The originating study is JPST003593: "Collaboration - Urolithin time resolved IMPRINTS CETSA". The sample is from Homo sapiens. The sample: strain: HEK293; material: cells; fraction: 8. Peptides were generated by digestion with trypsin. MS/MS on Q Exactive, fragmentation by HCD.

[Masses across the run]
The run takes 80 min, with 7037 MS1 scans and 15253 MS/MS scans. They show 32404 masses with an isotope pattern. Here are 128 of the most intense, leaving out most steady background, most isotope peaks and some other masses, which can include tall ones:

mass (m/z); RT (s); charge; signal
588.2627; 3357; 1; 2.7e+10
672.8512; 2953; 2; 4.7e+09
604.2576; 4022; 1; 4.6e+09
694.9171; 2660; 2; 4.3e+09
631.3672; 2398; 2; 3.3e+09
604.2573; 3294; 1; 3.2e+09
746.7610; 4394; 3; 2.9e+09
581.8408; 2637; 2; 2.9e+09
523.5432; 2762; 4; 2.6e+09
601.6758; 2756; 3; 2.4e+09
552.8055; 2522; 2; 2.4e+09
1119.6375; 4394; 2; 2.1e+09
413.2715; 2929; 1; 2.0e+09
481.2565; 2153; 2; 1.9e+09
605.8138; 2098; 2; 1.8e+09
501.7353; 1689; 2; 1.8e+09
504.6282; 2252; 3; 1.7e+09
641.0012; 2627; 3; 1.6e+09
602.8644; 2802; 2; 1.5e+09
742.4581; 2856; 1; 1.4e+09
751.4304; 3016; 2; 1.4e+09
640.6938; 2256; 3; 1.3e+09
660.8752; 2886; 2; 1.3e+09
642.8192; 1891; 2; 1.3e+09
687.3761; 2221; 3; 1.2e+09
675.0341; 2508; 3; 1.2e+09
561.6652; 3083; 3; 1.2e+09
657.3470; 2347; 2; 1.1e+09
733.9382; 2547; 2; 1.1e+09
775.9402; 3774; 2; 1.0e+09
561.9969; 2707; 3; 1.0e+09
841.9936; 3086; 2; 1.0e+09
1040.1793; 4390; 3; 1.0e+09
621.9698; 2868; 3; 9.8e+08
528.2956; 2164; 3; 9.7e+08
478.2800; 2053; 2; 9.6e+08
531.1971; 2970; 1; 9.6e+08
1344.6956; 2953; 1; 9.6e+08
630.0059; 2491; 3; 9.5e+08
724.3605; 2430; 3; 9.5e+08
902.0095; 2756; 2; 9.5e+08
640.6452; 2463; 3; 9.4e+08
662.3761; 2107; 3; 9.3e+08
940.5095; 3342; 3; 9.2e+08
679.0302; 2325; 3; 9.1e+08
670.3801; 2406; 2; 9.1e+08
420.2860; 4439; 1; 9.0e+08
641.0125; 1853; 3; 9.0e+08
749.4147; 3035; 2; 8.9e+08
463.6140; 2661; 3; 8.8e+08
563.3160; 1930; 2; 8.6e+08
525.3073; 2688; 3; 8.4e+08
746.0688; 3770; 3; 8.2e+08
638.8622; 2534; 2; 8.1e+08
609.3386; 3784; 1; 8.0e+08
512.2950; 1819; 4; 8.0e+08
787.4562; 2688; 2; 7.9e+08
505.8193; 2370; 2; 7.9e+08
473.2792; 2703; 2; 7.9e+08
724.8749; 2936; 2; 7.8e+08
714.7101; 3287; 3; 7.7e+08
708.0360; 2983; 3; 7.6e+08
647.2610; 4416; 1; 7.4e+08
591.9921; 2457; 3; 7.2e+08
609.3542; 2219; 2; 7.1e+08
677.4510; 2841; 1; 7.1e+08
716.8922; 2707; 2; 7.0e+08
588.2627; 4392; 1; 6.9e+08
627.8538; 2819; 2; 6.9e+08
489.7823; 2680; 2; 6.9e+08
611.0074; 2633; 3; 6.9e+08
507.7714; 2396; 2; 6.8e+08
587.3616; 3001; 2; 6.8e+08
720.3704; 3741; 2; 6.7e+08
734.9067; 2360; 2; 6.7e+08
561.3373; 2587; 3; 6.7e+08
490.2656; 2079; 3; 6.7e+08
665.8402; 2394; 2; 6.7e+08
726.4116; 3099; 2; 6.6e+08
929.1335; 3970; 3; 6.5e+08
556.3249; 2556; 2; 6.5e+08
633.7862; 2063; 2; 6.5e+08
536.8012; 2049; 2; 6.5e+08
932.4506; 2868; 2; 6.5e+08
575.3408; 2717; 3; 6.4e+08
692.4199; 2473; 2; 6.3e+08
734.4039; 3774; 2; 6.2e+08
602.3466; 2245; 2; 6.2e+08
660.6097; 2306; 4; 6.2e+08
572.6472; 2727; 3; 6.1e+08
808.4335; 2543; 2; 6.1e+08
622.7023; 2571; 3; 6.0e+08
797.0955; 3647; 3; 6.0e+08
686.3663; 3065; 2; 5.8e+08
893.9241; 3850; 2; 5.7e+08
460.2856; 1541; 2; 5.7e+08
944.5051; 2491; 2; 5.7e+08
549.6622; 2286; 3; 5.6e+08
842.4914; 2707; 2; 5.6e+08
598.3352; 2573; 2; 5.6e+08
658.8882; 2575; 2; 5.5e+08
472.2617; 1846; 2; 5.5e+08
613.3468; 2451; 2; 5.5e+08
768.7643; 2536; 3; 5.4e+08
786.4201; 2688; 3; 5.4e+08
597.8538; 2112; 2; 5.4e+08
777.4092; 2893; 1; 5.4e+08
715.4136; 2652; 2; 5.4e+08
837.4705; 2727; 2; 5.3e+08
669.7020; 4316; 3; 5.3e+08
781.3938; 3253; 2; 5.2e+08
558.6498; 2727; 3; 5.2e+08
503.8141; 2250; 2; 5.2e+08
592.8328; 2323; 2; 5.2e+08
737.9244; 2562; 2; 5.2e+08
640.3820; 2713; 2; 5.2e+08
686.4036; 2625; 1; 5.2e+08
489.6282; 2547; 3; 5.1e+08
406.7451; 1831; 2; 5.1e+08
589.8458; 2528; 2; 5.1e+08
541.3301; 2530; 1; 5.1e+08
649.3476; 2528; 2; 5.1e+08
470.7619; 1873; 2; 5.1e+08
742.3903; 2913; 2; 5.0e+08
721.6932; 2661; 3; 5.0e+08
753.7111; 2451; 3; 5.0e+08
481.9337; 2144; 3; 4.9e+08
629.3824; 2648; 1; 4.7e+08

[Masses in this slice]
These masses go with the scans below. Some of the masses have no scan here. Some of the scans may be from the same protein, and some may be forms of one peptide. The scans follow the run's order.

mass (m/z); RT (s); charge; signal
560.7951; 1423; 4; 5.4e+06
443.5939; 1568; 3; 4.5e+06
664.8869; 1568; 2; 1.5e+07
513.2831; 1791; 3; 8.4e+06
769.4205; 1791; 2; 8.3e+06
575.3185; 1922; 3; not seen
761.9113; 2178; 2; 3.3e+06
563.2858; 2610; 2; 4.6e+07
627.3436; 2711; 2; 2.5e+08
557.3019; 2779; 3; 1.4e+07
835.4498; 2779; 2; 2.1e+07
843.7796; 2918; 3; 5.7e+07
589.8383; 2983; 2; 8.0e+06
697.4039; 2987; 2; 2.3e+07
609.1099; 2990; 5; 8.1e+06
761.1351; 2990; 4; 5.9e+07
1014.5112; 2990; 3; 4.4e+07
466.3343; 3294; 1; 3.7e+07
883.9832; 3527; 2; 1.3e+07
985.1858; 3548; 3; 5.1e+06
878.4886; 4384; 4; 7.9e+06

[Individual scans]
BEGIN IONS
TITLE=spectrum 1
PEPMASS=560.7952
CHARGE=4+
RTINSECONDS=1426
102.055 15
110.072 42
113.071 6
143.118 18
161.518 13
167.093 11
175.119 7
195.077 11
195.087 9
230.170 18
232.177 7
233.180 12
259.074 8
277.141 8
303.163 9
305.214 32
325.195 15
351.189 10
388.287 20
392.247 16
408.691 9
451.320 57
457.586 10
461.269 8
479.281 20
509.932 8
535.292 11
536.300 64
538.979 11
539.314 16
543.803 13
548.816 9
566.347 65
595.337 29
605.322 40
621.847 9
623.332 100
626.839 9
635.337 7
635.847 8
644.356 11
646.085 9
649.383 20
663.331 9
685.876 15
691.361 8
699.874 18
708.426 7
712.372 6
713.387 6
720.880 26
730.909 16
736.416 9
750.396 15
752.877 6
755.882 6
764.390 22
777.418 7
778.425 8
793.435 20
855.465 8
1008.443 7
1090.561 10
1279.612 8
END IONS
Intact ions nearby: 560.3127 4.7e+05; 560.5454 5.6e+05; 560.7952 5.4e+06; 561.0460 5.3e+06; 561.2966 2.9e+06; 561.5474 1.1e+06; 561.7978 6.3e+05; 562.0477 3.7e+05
Fragment annotation: 102.055 = imm(E), 110.072 = imm(H), 167.093 = GH-CO internal, 195.087 = GH internal, 305.214 = cleaved tag, 351.189 = GHR internal, 392.247 = b1, 451.320 = y1, 461.269 = b2-H2O, 479.281 = b2, 509.932 = b12^3+, 535.292 = b8-NH3^2+, 536.300 = b3, 543.803 = b8^2+, 566.347 = y2, 595.337 = a4, 605.322 = b4-H2O, 623.332 = b4, 626.839 = b10-H2O^2+, 635.847 = b10^2+, 649.383 = y3-CH4SO, 691.361 = b11-NH3^2+, 699.874 = b11^2+, 708.426 = a5, 713.387 = y3, 720.880 = y10-CH4SO^2+, 736.416 = b5, 752.877 = y10^2+, 755.882 = b12-NH3^2+, 764.390 = b12^2+, 778.425 = y4-CH4SO, 793.435 = b6
Possible peptides:
1) (tmtpro)-SSGSLGHRPSQEM(ox)DK(tmtpro): 0.99
Source protein: Centrosomal protein of 170 kDa (CEP170, Q5SW79)

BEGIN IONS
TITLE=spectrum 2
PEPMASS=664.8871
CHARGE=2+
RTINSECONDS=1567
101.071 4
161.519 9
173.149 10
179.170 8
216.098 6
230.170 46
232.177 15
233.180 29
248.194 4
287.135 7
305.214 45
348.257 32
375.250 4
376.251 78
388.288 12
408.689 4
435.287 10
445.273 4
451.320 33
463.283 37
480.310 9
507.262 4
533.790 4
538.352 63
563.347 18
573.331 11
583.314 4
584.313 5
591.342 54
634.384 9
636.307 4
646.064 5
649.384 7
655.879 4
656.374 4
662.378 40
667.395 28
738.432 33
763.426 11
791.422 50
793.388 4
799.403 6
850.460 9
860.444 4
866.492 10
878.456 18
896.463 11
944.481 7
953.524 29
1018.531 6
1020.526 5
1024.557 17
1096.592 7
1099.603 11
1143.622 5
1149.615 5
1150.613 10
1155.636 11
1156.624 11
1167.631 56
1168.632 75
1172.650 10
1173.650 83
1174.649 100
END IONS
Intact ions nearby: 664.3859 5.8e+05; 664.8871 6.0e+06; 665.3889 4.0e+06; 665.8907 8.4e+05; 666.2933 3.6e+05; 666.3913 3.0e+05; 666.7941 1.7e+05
Fragment annotation: 101.071 = imm(Q), 216.098 = SQ internal, 287.135 = SQA internal, 305.214 = cleaved tag, 348.257 = a1, 376.251 = b1, 435.287 = a2, 445.273 = b2-H2O, 451.320 = y1, 463.283 = b2, 538.352 = y2, 563.347 = a3, 573.331 = b3-H2O, 591.342 = b3, 634.384 = a4, 649.384 = y3-H2O, 655.879 = precursor-H2O^2+, 656.374 = precursor-NH3^2+, 662.378 = b4, 667.395 = y3, 738.432 = y4, 763.426 = a5, 791.422 = b5, 850.460 = a6, 860.444 = b6-H2O, 866.492 = y5, 878.456 = b6, 953.524 = y6
Possible peptides:
1) (tmtpro)-ASQAESK(tmtpro): 0.99
Source protein: 14-3-3 protein zeta/delta (YWHAZ, P63104)

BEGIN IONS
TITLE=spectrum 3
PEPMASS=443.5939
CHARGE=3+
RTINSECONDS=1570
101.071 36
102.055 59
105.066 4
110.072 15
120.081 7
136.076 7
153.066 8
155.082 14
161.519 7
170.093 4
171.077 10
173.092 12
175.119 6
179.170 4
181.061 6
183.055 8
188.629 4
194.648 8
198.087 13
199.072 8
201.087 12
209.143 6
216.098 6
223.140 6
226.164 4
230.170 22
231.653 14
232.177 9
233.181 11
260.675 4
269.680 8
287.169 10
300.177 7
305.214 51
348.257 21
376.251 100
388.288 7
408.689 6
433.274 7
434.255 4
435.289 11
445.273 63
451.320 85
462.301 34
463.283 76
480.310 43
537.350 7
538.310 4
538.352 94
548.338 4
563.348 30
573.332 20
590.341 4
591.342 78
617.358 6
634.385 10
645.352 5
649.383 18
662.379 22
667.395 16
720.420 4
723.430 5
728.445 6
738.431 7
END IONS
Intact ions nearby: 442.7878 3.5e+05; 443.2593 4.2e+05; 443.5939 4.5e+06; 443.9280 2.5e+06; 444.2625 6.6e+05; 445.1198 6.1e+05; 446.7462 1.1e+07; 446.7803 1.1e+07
Same neutral mass as scan 2, at another charge and at about the same time. Recurring here: that scan's b1, b2, b3, b4, y1, y2, y3 and y4.
Fragment annotation: 101.071 = imm(Q), 102.055 = imm(E), 173.092 = AE-CO internal, 198.087 = SQ-H2O internal, 201.087 = AE internal, 216.098 = SQ internal, 226.164 = y1^2+, 260.675 = y2-H2O^2+, 269.680 = y2^2+, 305.214 = cleaved tag, 348.257 = a1, 376.251 = b1, 435.289 = a2, 445.273 = b2-H2O, 451.320 = y1, 463.283 = b2, 538.352 = y2, 563.348 = a3, 573.332 = b3-H2O, 591.342 = b3, 634.385 = a4, 645.352 = b4-NH3, 649.383 = y3-H2O, 662.379 = b4, 667.395 = y3, 720.420 = y4-H2O, 738.431 = y4
Possible peptides:
1) (tmtpro)-ASQAESK(tmtpro): 0.99
Source protein: 14-3-3 protein zeta/delta (YWHAZ, P63104)

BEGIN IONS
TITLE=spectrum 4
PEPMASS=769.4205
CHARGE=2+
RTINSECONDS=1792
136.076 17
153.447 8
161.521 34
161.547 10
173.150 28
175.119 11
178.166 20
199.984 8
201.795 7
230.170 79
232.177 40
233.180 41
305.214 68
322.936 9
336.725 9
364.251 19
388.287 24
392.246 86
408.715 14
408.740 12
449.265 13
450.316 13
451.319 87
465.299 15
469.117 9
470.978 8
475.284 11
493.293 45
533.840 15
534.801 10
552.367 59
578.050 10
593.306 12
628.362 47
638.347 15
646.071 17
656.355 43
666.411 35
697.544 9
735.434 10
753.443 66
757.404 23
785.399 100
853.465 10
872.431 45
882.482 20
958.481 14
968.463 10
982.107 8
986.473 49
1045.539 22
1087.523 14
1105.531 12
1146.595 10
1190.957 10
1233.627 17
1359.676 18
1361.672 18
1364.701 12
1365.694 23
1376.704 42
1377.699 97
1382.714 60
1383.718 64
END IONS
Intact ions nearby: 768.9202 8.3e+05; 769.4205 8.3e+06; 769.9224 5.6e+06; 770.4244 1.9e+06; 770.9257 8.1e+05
Fragment annotation: 136.076 = imm(Y), 305.214 = cleaved tag, 364.251 = a1, 392.246 = b1, 451.319 = y1, 465.299 = a2, 475.284 = b2-H2O, 493.293 = b2, 552.367 = y2, 628.362 = a3, 638.347 = b3-H2O, 656.355 = b3, 666.411 = y3, 735.434 = y4-H2O, 753.443 = y4, 757.404 = a4, 785.399 = b4, 872.431 = b5, 882.482 = y5, 958.481 = a6, 968.463 = b6-H2O, 986.473 = b6, 1045.539 = y6, 1087.523 = b7, 1146.595 = y7
Possible peptides:
1) (tmtpro)-STYESNTK(tmtpro): 0.99
Source protein: Cytotoxic granule associated RNA binding protein TIA1 (TIA1, P31483)

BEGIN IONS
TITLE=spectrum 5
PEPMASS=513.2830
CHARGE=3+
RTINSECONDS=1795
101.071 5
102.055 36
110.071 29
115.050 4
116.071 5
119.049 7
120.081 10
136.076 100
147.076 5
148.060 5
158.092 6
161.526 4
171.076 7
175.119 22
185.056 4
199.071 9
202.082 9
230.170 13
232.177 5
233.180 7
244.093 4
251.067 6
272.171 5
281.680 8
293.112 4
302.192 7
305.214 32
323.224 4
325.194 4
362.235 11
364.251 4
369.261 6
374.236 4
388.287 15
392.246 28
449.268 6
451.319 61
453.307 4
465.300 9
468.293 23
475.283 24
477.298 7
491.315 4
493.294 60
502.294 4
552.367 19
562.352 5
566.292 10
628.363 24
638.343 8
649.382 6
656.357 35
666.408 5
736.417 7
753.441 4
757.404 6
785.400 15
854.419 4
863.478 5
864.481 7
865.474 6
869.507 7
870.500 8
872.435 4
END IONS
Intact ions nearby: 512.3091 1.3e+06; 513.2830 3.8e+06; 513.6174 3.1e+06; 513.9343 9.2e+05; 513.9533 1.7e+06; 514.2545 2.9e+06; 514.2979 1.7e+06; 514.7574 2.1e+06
The same neutral mass as scan 4, at another charge and at about the same time. Shared peaks include that scan's b2, b3, b4, b5, y1, y2, y3 and y4.
Fragment annotation: 102.055 = imm(E), 136.076 = imm(Y), 202.082 = SN internal, 293.112 = YE internal, 305.214 = cleaved tag, 325.194 = y3-NH3^2+, 364.251 = a1, 392.246 = b1, 451.319 = y1, 465.300 = a2, 475.283 = b2-H2O, 493.294 = b2, 552.367 = y2, 628.363 = a3, 638.343 = b3-H2O, 649.382 = y3-NH3, 656.357 = b3, 666.408 = y3, 736.417 = y4-NH3, 753.441 = y4, 757.404 = a4, 785.400 = b4, 854.419 = b5-H2O, 864.481 = y5-H2O, 872.435 = b5
Possible peptides:
1) (tmtpro)-STYESNTK(tmtpro): 0.99
Source protein: Cytotoxic granule associated RNA binding protein TIA1 (TIA1, P31483)

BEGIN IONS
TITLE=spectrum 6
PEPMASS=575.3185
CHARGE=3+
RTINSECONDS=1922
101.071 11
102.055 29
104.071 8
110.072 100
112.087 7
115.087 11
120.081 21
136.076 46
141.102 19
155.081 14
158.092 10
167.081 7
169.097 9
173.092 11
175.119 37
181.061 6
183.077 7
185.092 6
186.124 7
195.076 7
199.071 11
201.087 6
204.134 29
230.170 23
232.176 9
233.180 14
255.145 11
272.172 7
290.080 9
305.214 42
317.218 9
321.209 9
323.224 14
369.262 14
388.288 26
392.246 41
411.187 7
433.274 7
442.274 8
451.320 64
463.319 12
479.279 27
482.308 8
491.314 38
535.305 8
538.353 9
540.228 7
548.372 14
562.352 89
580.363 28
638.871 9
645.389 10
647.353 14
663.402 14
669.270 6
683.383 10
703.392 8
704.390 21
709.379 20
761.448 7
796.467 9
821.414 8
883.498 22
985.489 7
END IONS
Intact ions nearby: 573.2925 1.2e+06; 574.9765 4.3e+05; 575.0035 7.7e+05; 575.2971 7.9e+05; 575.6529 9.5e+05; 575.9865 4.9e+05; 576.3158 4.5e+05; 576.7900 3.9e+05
Fragment annotation: 101.071 = imm(Q), 110.072 = imm(H), 112.087 = imm(R-NH3), 158.092 = y1-NH3, 175.119 = y1, 255.145 = y2-NH3, 272.172 = y2, 305.214 = cleaved tag, 392.246 = b1, 479.279 = b2, 482.308 = y4, 683.383 = y6, 704.390 = b4, 796.467 = y7, 883.498 = y8
Possible peptides:
1) (tmtpro)-SSPQHSLSNPLPR: 0.99
Source protein: Serine/threonine-protein kinase tousled-like 2 (TLK2, Q86UE8)

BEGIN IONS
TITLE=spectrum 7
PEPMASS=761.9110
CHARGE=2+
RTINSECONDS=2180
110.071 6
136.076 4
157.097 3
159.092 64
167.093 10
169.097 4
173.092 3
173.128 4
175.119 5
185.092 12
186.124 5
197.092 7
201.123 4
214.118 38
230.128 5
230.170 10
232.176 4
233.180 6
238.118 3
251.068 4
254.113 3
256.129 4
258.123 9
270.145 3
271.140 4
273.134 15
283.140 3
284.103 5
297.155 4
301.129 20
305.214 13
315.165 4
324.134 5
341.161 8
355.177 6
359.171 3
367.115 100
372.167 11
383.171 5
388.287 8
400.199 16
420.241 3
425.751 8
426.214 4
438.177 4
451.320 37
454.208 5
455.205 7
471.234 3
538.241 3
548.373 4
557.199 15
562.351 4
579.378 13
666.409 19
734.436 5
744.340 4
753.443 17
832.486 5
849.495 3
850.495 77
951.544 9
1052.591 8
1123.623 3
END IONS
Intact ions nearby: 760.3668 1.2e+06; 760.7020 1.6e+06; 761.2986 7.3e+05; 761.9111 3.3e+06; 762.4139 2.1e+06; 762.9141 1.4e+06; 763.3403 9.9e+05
Fragment annotation: 157.097 = PS-CO internal, 159.092 = imm(W), 173.092 = AT internal, 185.092 = PS internal, 186.124 = a2, 197.092 = b2-NH3, 214.118 = b2, 230.128 = WA-CO internal, 258.123 = WA internal, 273.134 = NW-CO internal, 301.129 = NW internal, 305.214 = cleaved tag, 341.161 = WAT-H2O internal, 359.171 = WAT internal, 372.167 = NWA internal, 383.171 = b3-NH3, 400.199 = b3, 425.751 = y5^2+, 451.320 = y1, 454.208 = b4-NH3, 471.234 = b4, 562.351 = y2-NH3, 579.378 = y2, 666.409 = y3, 753.443 = y4, 832.486 = y5-H2O, 850.495 = y5, 951.544 = y6, 1052.591 = y7, 1123.623 = y8
Possible peptides:
1) VNWATTPSSQK(tmtpro): 0.99
Source protein: Cytotoxic granule associated RNA binding protein TIA1 (TIA1, P31483) (or a close relative)

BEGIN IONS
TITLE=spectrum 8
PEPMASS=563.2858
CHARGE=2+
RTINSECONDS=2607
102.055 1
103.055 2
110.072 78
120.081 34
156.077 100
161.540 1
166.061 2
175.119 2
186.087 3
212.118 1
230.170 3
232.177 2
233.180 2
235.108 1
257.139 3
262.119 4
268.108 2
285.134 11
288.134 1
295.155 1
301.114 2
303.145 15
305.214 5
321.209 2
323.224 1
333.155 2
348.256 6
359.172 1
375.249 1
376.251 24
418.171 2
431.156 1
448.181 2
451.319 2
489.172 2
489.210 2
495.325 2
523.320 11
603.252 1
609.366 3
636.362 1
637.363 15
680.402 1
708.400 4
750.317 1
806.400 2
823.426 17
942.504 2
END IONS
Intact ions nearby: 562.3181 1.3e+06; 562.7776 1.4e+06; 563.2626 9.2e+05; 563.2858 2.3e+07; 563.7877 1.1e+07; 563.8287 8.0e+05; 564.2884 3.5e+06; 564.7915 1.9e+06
Fragment annotation: 110.072 = imm(H), 120.081 = imm(F), 156.077 = y1, 186.087 = NA internal, 262.119 = FN internal, 285.134 = y2-H2O, 301.114 = NAD internal, 303.145 = y2, 305.214 = cleaved tag, 333.155 = FNA internal, 348.256 = a1, 376.251 = b1, 418.171 = y3, 448.181 = FNAD internal, 489.210 = y4, 495.325 = a2, 523.320 = b2, 603.252 = y5, 609.366 = a3, 637.363 = b3, 680.402 = a4, 708.400 = b4, 750.317 = y6, 806.400 = b5-NH3, 823.426 = b5
Possible peptides:
1) (tmtpro)-AFNADFH: 0.99
Source protein: Isovaleryl-CoA dehydrogenase, mitochondrial (IVD, P26440)

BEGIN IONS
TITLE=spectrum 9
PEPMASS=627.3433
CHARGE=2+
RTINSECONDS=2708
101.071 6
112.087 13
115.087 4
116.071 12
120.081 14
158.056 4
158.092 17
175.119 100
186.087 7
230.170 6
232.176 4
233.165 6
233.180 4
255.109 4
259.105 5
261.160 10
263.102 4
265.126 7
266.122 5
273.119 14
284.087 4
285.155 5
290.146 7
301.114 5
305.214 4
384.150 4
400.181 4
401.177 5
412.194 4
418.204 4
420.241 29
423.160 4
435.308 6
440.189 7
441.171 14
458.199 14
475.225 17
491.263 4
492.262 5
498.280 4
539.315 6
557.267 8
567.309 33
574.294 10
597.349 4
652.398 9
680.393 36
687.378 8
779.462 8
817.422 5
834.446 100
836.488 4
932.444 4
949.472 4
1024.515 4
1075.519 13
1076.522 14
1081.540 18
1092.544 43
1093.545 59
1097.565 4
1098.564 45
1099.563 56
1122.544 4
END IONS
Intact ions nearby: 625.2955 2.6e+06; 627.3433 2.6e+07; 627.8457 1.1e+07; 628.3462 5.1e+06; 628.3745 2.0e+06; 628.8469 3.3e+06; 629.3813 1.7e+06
Fragment annotation: 101.071 = imm(Q), 112.087 = imm(R-NH3), 120.081 = imm(F), 158.092 = y1-NH3, 175.119 = y1, 186.087 = GQ internal, 233.165 = FL-CO internal, 261.160 = FL internal, 273.119 = y2-NH3, 285.155 = VGQ internal, 290.146 = y2, 301.114 = GQD internal, 305.214 = cleaved tag, 400.181 = VGQD internal, 401.177 = y3-NH3, 418.204 = y3, 420.241 = b1, 458.199 = y4-NH3, 475.225 = y4, 539.315 = a2, 557.267 = y5-NH3, 567.309 = b2, 574.294 = y5, 652.398 = a3, 680.393 = b3, 687.378 = y6, 779.462 = b4, 817.422 = y7-NH3, 834.446 = y7, 836.488 = b5
Possible peptides:
1) (tmtpro)-DFLVGQDR: 0.99
Source protein: LRP chaperone MESD (MESD, Q14696)

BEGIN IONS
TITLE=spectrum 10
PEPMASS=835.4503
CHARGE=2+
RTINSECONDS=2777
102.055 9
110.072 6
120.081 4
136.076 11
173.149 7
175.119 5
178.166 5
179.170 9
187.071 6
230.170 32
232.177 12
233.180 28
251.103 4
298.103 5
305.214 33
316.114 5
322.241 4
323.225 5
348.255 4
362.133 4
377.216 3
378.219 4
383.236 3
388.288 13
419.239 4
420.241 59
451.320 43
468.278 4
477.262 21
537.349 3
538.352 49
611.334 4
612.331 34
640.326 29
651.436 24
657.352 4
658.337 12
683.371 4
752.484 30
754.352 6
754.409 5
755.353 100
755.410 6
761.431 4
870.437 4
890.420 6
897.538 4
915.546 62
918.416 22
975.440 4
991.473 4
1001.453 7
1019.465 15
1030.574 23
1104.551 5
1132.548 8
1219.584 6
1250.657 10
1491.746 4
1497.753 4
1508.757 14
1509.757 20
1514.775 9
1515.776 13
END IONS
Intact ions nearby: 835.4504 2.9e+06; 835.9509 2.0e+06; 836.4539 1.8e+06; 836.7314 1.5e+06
Fragment annotation: 136.076 = imm(Y), 305.214 = cleaved tag, 420.241 = b1, 451.320 = y1, 477.262 = b2, 538.352 = y2, 612.331 = a3, 640.326 = b3, 651.436 = y3, 752.484 = y4, 755.353 = b4, 890.420 = a5, 897.538 = y5-H2O, 915.546 = y5, 918.416 = b5, 991.473 = a6, 1001.453 = b6-H2O, 1019.465 = b6, 1030.574 = y6, 1104.551 = a7, 1132.548 = b7, 1219.584 = b8, 1250.657 = y8
Possible peptides:
1) (tmtpro)-DGYN(deam)YTLSK(tmtpro): 0.99
Source protein: Protein S100-A11 (S100A11, P31949)

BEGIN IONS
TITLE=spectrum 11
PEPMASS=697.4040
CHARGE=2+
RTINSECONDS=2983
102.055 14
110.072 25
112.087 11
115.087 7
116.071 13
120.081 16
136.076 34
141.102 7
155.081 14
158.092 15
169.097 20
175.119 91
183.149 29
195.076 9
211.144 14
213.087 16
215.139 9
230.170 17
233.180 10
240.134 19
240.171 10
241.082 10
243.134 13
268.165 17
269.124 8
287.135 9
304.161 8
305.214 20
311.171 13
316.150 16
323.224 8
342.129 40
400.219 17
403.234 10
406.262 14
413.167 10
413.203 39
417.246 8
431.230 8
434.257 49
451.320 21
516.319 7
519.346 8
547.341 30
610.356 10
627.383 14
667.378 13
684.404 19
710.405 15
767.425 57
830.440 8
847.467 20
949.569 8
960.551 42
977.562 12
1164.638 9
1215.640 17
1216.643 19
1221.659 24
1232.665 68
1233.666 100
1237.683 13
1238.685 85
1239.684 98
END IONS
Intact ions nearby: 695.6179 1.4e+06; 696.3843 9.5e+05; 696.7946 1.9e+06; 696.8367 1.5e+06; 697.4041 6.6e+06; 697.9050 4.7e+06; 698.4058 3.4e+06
Fragment annotation: 102.055 = imm(E), 112.087 = imm(R-NH3), 136.076 = imm(Y), 158.092 = y1-NH3, 175.119 = y1, 268.165 = GPI internal, 287.135 = y2-NH3, 304.161 = y2, 305.214 = cleaved tag, 400.219 = y3-NH3, 406.262 = a1, 417.246 = y3, 431.230 = IYGP internal, 434.257 = b1, 519.346 = a2, 547.341 = b2, 610.356 = y5-NH3, 627.383 = y5, 667.378 = y6-NH3, 684.404 = y6, 710.405 = b3, 767.425 = b4, 830.440 = y7-NH3, 847.467 = y7, 949.569 = a6, 960.551 = y8, 977.562 = b6
Possible peptides:
1) (tmtpro)-EIYGPILER: 0.99
Source protein: Alpha-aminoadipic semialdehyde synthase, mitochondrial (AASS, Q9UDR5)

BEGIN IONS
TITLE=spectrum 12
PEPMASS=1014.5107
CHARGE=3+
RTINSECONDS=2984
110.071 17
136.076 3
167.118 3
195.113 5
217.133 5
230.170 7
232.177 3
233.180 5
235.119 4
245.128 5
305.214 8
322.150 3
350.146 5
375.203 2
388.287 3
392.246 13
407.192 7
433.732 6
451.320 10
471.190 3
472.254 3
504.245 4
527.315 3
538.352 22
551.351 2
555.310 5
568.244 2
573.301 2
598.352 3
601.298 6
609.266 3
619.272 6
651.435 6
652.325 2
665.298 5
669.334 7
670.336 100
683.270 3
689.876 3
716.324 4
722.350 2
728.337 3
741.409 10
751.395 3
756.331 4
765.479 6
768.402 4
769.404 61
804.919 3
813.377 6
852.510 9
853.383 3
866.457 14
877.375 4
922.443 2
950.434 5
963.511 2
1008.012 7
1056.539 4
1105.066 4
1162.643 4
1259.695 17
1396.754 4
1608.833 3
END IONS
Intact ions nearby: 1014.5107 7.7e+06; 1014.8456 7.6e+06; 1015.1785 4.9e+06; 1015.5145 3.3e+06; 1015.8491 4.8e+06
Fragment annotation: 110.071 = imm(H), 136.076 = imm(Y), 167.118 = PP-CO internal, 195.113 = PP internal, 217.133 = PF-CO internal, 235.119 = HP internal, 245.128 = PF internal, 305.214 = cleaved tag, 350.146 = PDH internal, 392.246 = b1, 451.320 = y1, 471.190 = PPM(ox)E internal, 527.315 = a2, 538.352 = y2, 555.310 = b2, 568.244 = PPPM(ox)E internal, 609.266 = PFYSN internal, 651.435 = y3, 652.325 = b3-H2O, 665.298 = PPPPM(ox)E internal, 670.336 = b3, 683.270 = PPM(ox)EPD internal, 689.876 = y9-H2O^2+, 722.350 = PFYSNI internal, 741.409 = a4, 751.395 = b4-H2O, 765.479 = y4, 769.404 = b4, 804.919 = y11^2+, 852.510 = y5, 866.457 = b5, 963.511 = b6, 1162.643 = y7, 1259.695 = y8, 1396.754 = y9, 1608.833 = y11
Possible peptides:
1) (tmtpro)-SYDVPPPPM(ox)EPDHPFYSNISK(tmtpro): 0.99
Source protein: Phosphoglycerate mutase 1 (PGAM1, P18669) (or a close relative)

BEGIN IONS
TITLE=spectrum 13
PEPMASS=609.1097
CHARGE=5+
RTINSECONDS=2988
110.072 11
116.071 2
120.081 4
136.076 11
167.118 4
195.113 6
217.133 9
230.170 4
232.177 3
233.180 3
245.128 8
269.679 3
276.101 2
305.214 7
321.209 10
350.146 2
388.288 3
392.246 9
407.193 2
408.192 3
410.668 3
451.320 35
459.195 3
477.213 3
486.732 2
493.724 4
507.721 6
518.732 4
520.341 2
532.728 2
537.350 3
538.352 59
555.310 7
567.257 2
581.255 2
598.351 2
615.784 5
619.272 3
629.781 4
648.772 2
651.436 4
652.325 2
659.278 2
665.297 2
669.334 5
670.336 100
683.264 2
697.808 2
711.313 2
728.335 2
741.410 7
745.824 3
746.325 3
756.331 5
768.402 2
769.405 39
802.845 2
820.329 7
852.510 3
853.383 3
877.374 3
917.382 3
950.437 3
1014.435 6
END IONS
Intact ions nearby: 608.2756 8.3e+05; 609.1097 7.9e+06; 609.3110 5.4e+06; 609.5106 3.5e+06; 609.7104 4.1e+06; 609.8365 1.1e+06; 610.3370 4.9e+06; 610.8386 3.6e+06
Same neutral mass as scan 12, in a different charge state and at about the same time. Shared peaks include that scan's b1, b2, b3, b4, y1, y2, y3 and y5.
Fragment annotation: 110.072 = imm(H), 120.081 = imm(F), 136.076 = imm(Y), 167.118 = PP-CO internal, 195.113 = PP internal, 217.133 = PF-CO internal, 245.128 = PF internal, 269.679 = y2^2+, 305.214 = cleaved tag, 350.146 = PDH internal, 392.246 = b1, 408.192 = PFY internal, 451.320 = y1, 520.341 = y2-H2O, 538.352 = y2, 555.310 = b2, 651.436 = y3, 652.325 = b3-H2O, 665.297 = PPPPM(ox)E internal, 670.336 = b3, 741.410 = a4, 769.405 = b4, 852.510 = y5
Possible peptides:
1) (tmtpro)-SYDVPPPPM(ox)EPDHPFYSNISK(tmtpro): 0.90
Source protein: Phosphoglycerate mutase 1 (PGAM1, P18669) (or a close relative)

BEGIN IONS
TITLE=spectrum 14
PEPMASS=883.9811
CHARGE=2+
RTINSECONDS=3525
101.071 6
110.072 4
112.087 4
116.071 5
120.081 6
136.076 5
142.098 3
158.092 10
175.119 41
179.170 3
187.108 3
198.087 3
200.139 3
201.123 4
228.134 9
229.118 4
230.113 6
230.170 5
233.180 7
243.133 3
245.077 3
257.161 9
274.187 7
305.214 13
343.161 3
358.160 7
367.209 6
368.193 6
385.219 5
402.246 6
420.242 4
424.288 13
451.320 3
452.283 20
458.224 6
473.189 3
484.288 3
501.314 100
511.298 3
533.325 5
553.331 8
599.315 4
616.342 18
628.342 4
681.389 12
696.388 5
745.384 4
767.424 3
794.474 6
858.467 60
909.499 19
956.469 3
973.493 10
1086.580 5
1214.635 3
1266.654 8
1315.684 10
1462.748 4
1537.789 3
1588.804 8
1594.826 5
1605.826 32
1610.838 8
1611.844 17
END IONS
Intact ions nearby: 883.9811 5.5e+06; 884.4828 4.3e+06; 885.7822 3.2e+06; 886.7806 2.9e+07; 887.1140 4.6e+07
Fragment annotation: 101.071 = imm(Q), 112.087 = imm(R-NH3), 120.081 = imm(F), 158.092 = y1-NH3, 175.119 = y1, 200.139 = VQ-CO internal, 201.123 = LD-CO internal, 228.134 = VQ internal, 229.118 = LD internal, 230.113 = TQ internal, 243.133 = LE internal, 245.077 = ED internal, 257.161 = y2-NH3, 274.187 = y2, 305.214 = cleaved tag, 343.161 = DVQ internal, 358.160 = DLE internal, 385.219 = y3-NH3, 402.246 = y3, 424.288 = a1, 452.283 = b1, 458.224 = TQLD internal, 473.189 = DLED internal, 484.288 = y4-NH3, 501.314 = y4, 553.331 = b2, 599.315 = y5-NH3, 616.342 = y5, 681.389 = b3, 745.384 = y6, 794.474 = b4, 858.467 = y7, 909.499 = b5, 956.469 = y8-NH3, 973.493 = y8, 1086.580 = y9, 1214.635 = y10, 1266.654 = b8, 1315.684 = y11
Possible peptides:
1) (tmtpro)-FTQLDLEDVQVR: 0.99
Source protein: Structural maintenance of chromosomes protein 4 (SMC4, Q9NTJ3)

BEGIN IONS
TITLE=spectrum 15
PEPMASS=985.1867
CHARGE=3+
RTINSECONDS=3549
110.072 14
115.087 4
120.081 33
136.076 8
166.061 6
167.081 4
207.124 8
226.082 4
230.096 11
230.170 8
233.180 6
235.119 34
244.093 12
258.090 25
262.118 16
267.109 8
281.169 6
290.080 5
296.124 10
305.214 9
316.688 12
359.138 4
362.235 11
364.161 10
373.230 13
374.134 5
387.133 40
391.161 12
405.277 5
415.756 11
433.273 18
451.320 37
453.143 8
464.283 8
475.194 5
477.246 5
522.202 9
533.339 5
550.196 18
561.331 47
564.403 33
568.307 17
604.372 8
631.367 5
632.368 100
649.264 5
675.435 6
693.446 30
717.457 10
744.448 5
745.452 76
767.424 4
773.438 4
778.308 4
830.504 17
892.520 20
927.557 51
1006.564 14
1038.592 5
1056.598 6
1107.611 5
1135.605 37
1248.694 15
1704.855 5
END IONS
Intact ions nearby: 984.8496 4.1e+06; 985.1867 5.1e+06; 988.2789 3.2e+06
Fragment annotation: 110.072 = imm(H), 120.081 = imm(F), 136.076 = imm(Y), 207.124 = PH-CO internal, 226.082 = NE-H2O internal, 230.096 = PC(cam)-CO internal, 235.119 = PH internal, 244.093 = NE internal, 258.090 = PC(cam) internal, 262.118 = FN internal, 267.109 = HE internal, 290.080 = C(cam)E internal, 305.214 = cleaved tag, 362.235 = b1, 364.161 = EPH internal, 387.133 = PC(cam)E internal, 391.161 = FNE internal, 405.277 = a2, 415.756 = y4^2+, 433.273 = b2, 451.320 = y1, 453.143 = C(cam)EY internal, 464.283 = y5^2+, 477.246 = PHEL internal, 533.339 = a3, 550.196 = PC(cam)EY internal, 561.331 = b3, 564.403 = y2, 604.372 = a4, 632.368 = b4, 649.264 = PC(cam)EYV internal, 675.435 = y3-H2O, 693.446 = y3, 717.457 = a5, 745.452 = b5, 778.308 = PC(cam)EYVE internal, 830.504 = y4, 892.520 = b6, 927.557 = y5, 1006.564 = b7, 1038.592 = y6-H2O, 1056.598 = y6, 1107.611 = a8, 1135.605 = b8, 1248.694 = b9, 1704.855 = y11
Possible peptides:
1) (tmtpro)-GAQAIFNELPC(cam)EYVEPHELK(tmtpro) with an M+1 precursor: 0.99
Source protein: Alpha-aminoadipic semialdehyde synthase, mitochondrial (AASS, Q9UDR5)

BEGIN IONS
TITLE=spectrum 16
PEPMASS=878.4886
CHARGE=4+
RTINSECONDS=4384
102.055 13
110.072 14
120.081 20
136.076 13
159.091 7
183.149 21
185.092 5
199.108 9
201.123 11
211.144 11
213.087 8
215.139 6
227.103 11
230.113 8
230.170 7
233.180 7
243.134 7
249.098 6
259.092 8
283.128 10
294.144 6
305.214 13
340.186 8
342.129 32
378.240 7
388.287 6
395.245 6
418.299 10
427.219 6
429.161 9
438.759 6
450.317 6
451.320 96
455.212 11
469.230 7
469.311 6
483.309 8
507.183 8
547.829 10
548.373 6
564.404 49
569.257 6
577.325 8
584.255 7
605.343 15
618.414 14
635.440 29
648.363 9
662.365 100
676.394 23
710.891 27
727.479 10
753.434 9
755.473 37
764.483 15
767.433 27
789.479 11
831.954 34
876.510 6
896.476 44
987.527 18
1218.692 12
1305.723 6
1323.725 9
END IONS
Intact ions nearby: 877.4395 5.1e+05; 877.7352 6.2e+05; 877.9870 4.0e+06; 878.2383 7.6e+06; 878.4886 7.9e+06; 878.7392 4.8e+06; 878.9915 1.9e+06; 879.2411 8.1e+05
Fragment annotation: 102.055 = imm(E), 110.072 = imm(H), 183.149 = PI-CO internal, 185.092 = SP internal, 199.108 = PE-CO internal, 201.123 = SL internal, 211.144 = PI internal, 215.139 = IE-CO internal, 227.103 = PE internal, 243.134 = IE internal, 259.092 = EE internal, 305.214 = cleaved tag, 340.186 = PIE internal, 342.129 = PED internal, 378.240 = b4^2+, 418.299 = b1, 427.219 = LSPE internal, 429.161 = SPED internal, 451.320 = y1, 455.212 = PIED internal, 469.230 = PIEE internal, 483.309 = b6^2+, 547.829 = b7^2+, 564.404 = y2, 569.257 = PIEDN internal, 584.255 = PEDLE internal, 605.343 = b8^2+, 618.414 = b3, 635.440 = y3, 662.365 = b9^2+, 710.891 = b10^2+, 727.479 = a4, 755.473 = b4, 764.483 = y4, 767.433 = b11^2+, 831.954 = b12^2+, 896.476 = b13^2+, 987.527 = b15-H2O^2+, 1218.692 = y8, 1305.723 = y9, 1323.725 = b9
Possible peptides:
1) (tmtpro)-ISLHPIEDNPIEEISVLSPEDLEAIK(tmtpro) with an M+2 precursor: 0.99
Source protein: Structural maintenance of chromosomes protein 4 (SMC4, Q9NTJ3)

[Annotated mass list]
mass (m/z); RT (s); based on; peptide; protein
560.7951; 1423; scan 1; (tmtpro)-SSGSLGHRPSQEM(ox)DK(tmtpro); CEP170
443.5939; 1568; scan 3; (tmtpro)-ASQAESK(tmtpro); YWHAZ
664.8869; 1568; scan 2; (tmtpro)-ASQAESK(tmtpro); YWHAZ
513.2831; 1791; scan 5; (tmtpro)-STYESNTK(tmtpro); TIA1
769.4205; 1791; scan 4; (tmtpro)-STYESNTK(tmtpro); TIA1
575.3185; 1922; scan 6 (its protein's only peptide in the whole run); (tmtpro)-SSPQHSLSNPLPR; TLK2 (rests on one peptide)
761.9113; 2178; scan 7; VNWATTPSSQK(tmtpro); TIA1 (or a close relative)
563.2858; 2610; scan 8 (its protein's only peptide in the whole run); (tmtpro)-AFNADFH; IVD (rests on one peptide)
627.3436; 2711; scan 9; (tmtpro)-DFLVGQDR; MESD
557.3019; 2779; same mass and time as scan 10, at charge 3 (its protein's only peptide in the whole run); (tmtpro)-DGYN(deam)YTLSK(tmtpro); S100A11 (rests on one peptide)
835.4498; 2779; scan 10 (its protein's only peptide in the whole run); (tmtpro)-DGYN(deam)YTLSK(tmtpro); S100A11 (rests on one peptide)
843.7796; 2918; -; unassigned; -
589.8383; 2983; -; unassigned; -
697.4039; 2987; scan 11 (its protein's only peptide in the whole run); (tmtpro)-EIYGPILER; AASS (rests on one peptide)
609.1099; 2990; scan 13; (tmtpro)-SYDVPPPPM(ox)EPDHPFYSNISK(tmtpro); PGAM1 (or a close relative)
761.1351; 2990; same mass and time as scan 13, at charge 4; (tmtpro)-SYDVPPPPM(ox)EPDHPFYSNISK(tmtpro); PGAM1 (or a close relative)
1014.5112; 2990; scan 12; (tmtpro)-SYDVPPPPM(ox)EPDHPFYSNISK(tmtpro); PGAM1 (or a close relative)
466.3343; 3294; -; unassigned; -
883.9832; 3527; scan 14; (tmtpro)-FTQLDLEDVQVR; SMC4
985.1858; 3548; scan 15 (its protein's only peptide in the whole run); (tmtpro)-GAQAIFNELPC(cam)EYVEPHELK(tmtpro) with an M+1 precursor; AASS (rests on one peptide)
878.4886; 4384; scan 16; (tmtpro)-ISLHPIEDNPIEEISVLSPEDLEAIK(tmtpro) with an M+2 precursor; SMC4

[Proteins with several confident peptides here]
- Scans 4, 5 and 7: 2 peptides of Cytotoxic granule associated RNA binding protein TIA1 (TIA1, P31483). These scans cover residues 78-88 and 191-198 of its 386 residues. 1 of the peptides could also come from a close relative.
- Scans 11 and 15: 2 peptides of Alpha-aminoadipic semialdehyde synthase, mitochondrial (AASS, Q9UDR5). These scans cover residues 230-249 and 902-910 of its 926 residues.
- Scans 14 and 16: 2 peptides of Structural maintenance of chromosomes protein 4 (SMC4, Q9NTJ3). These scans cover residues 390-401 and 1042-1067 of its 1288 residues.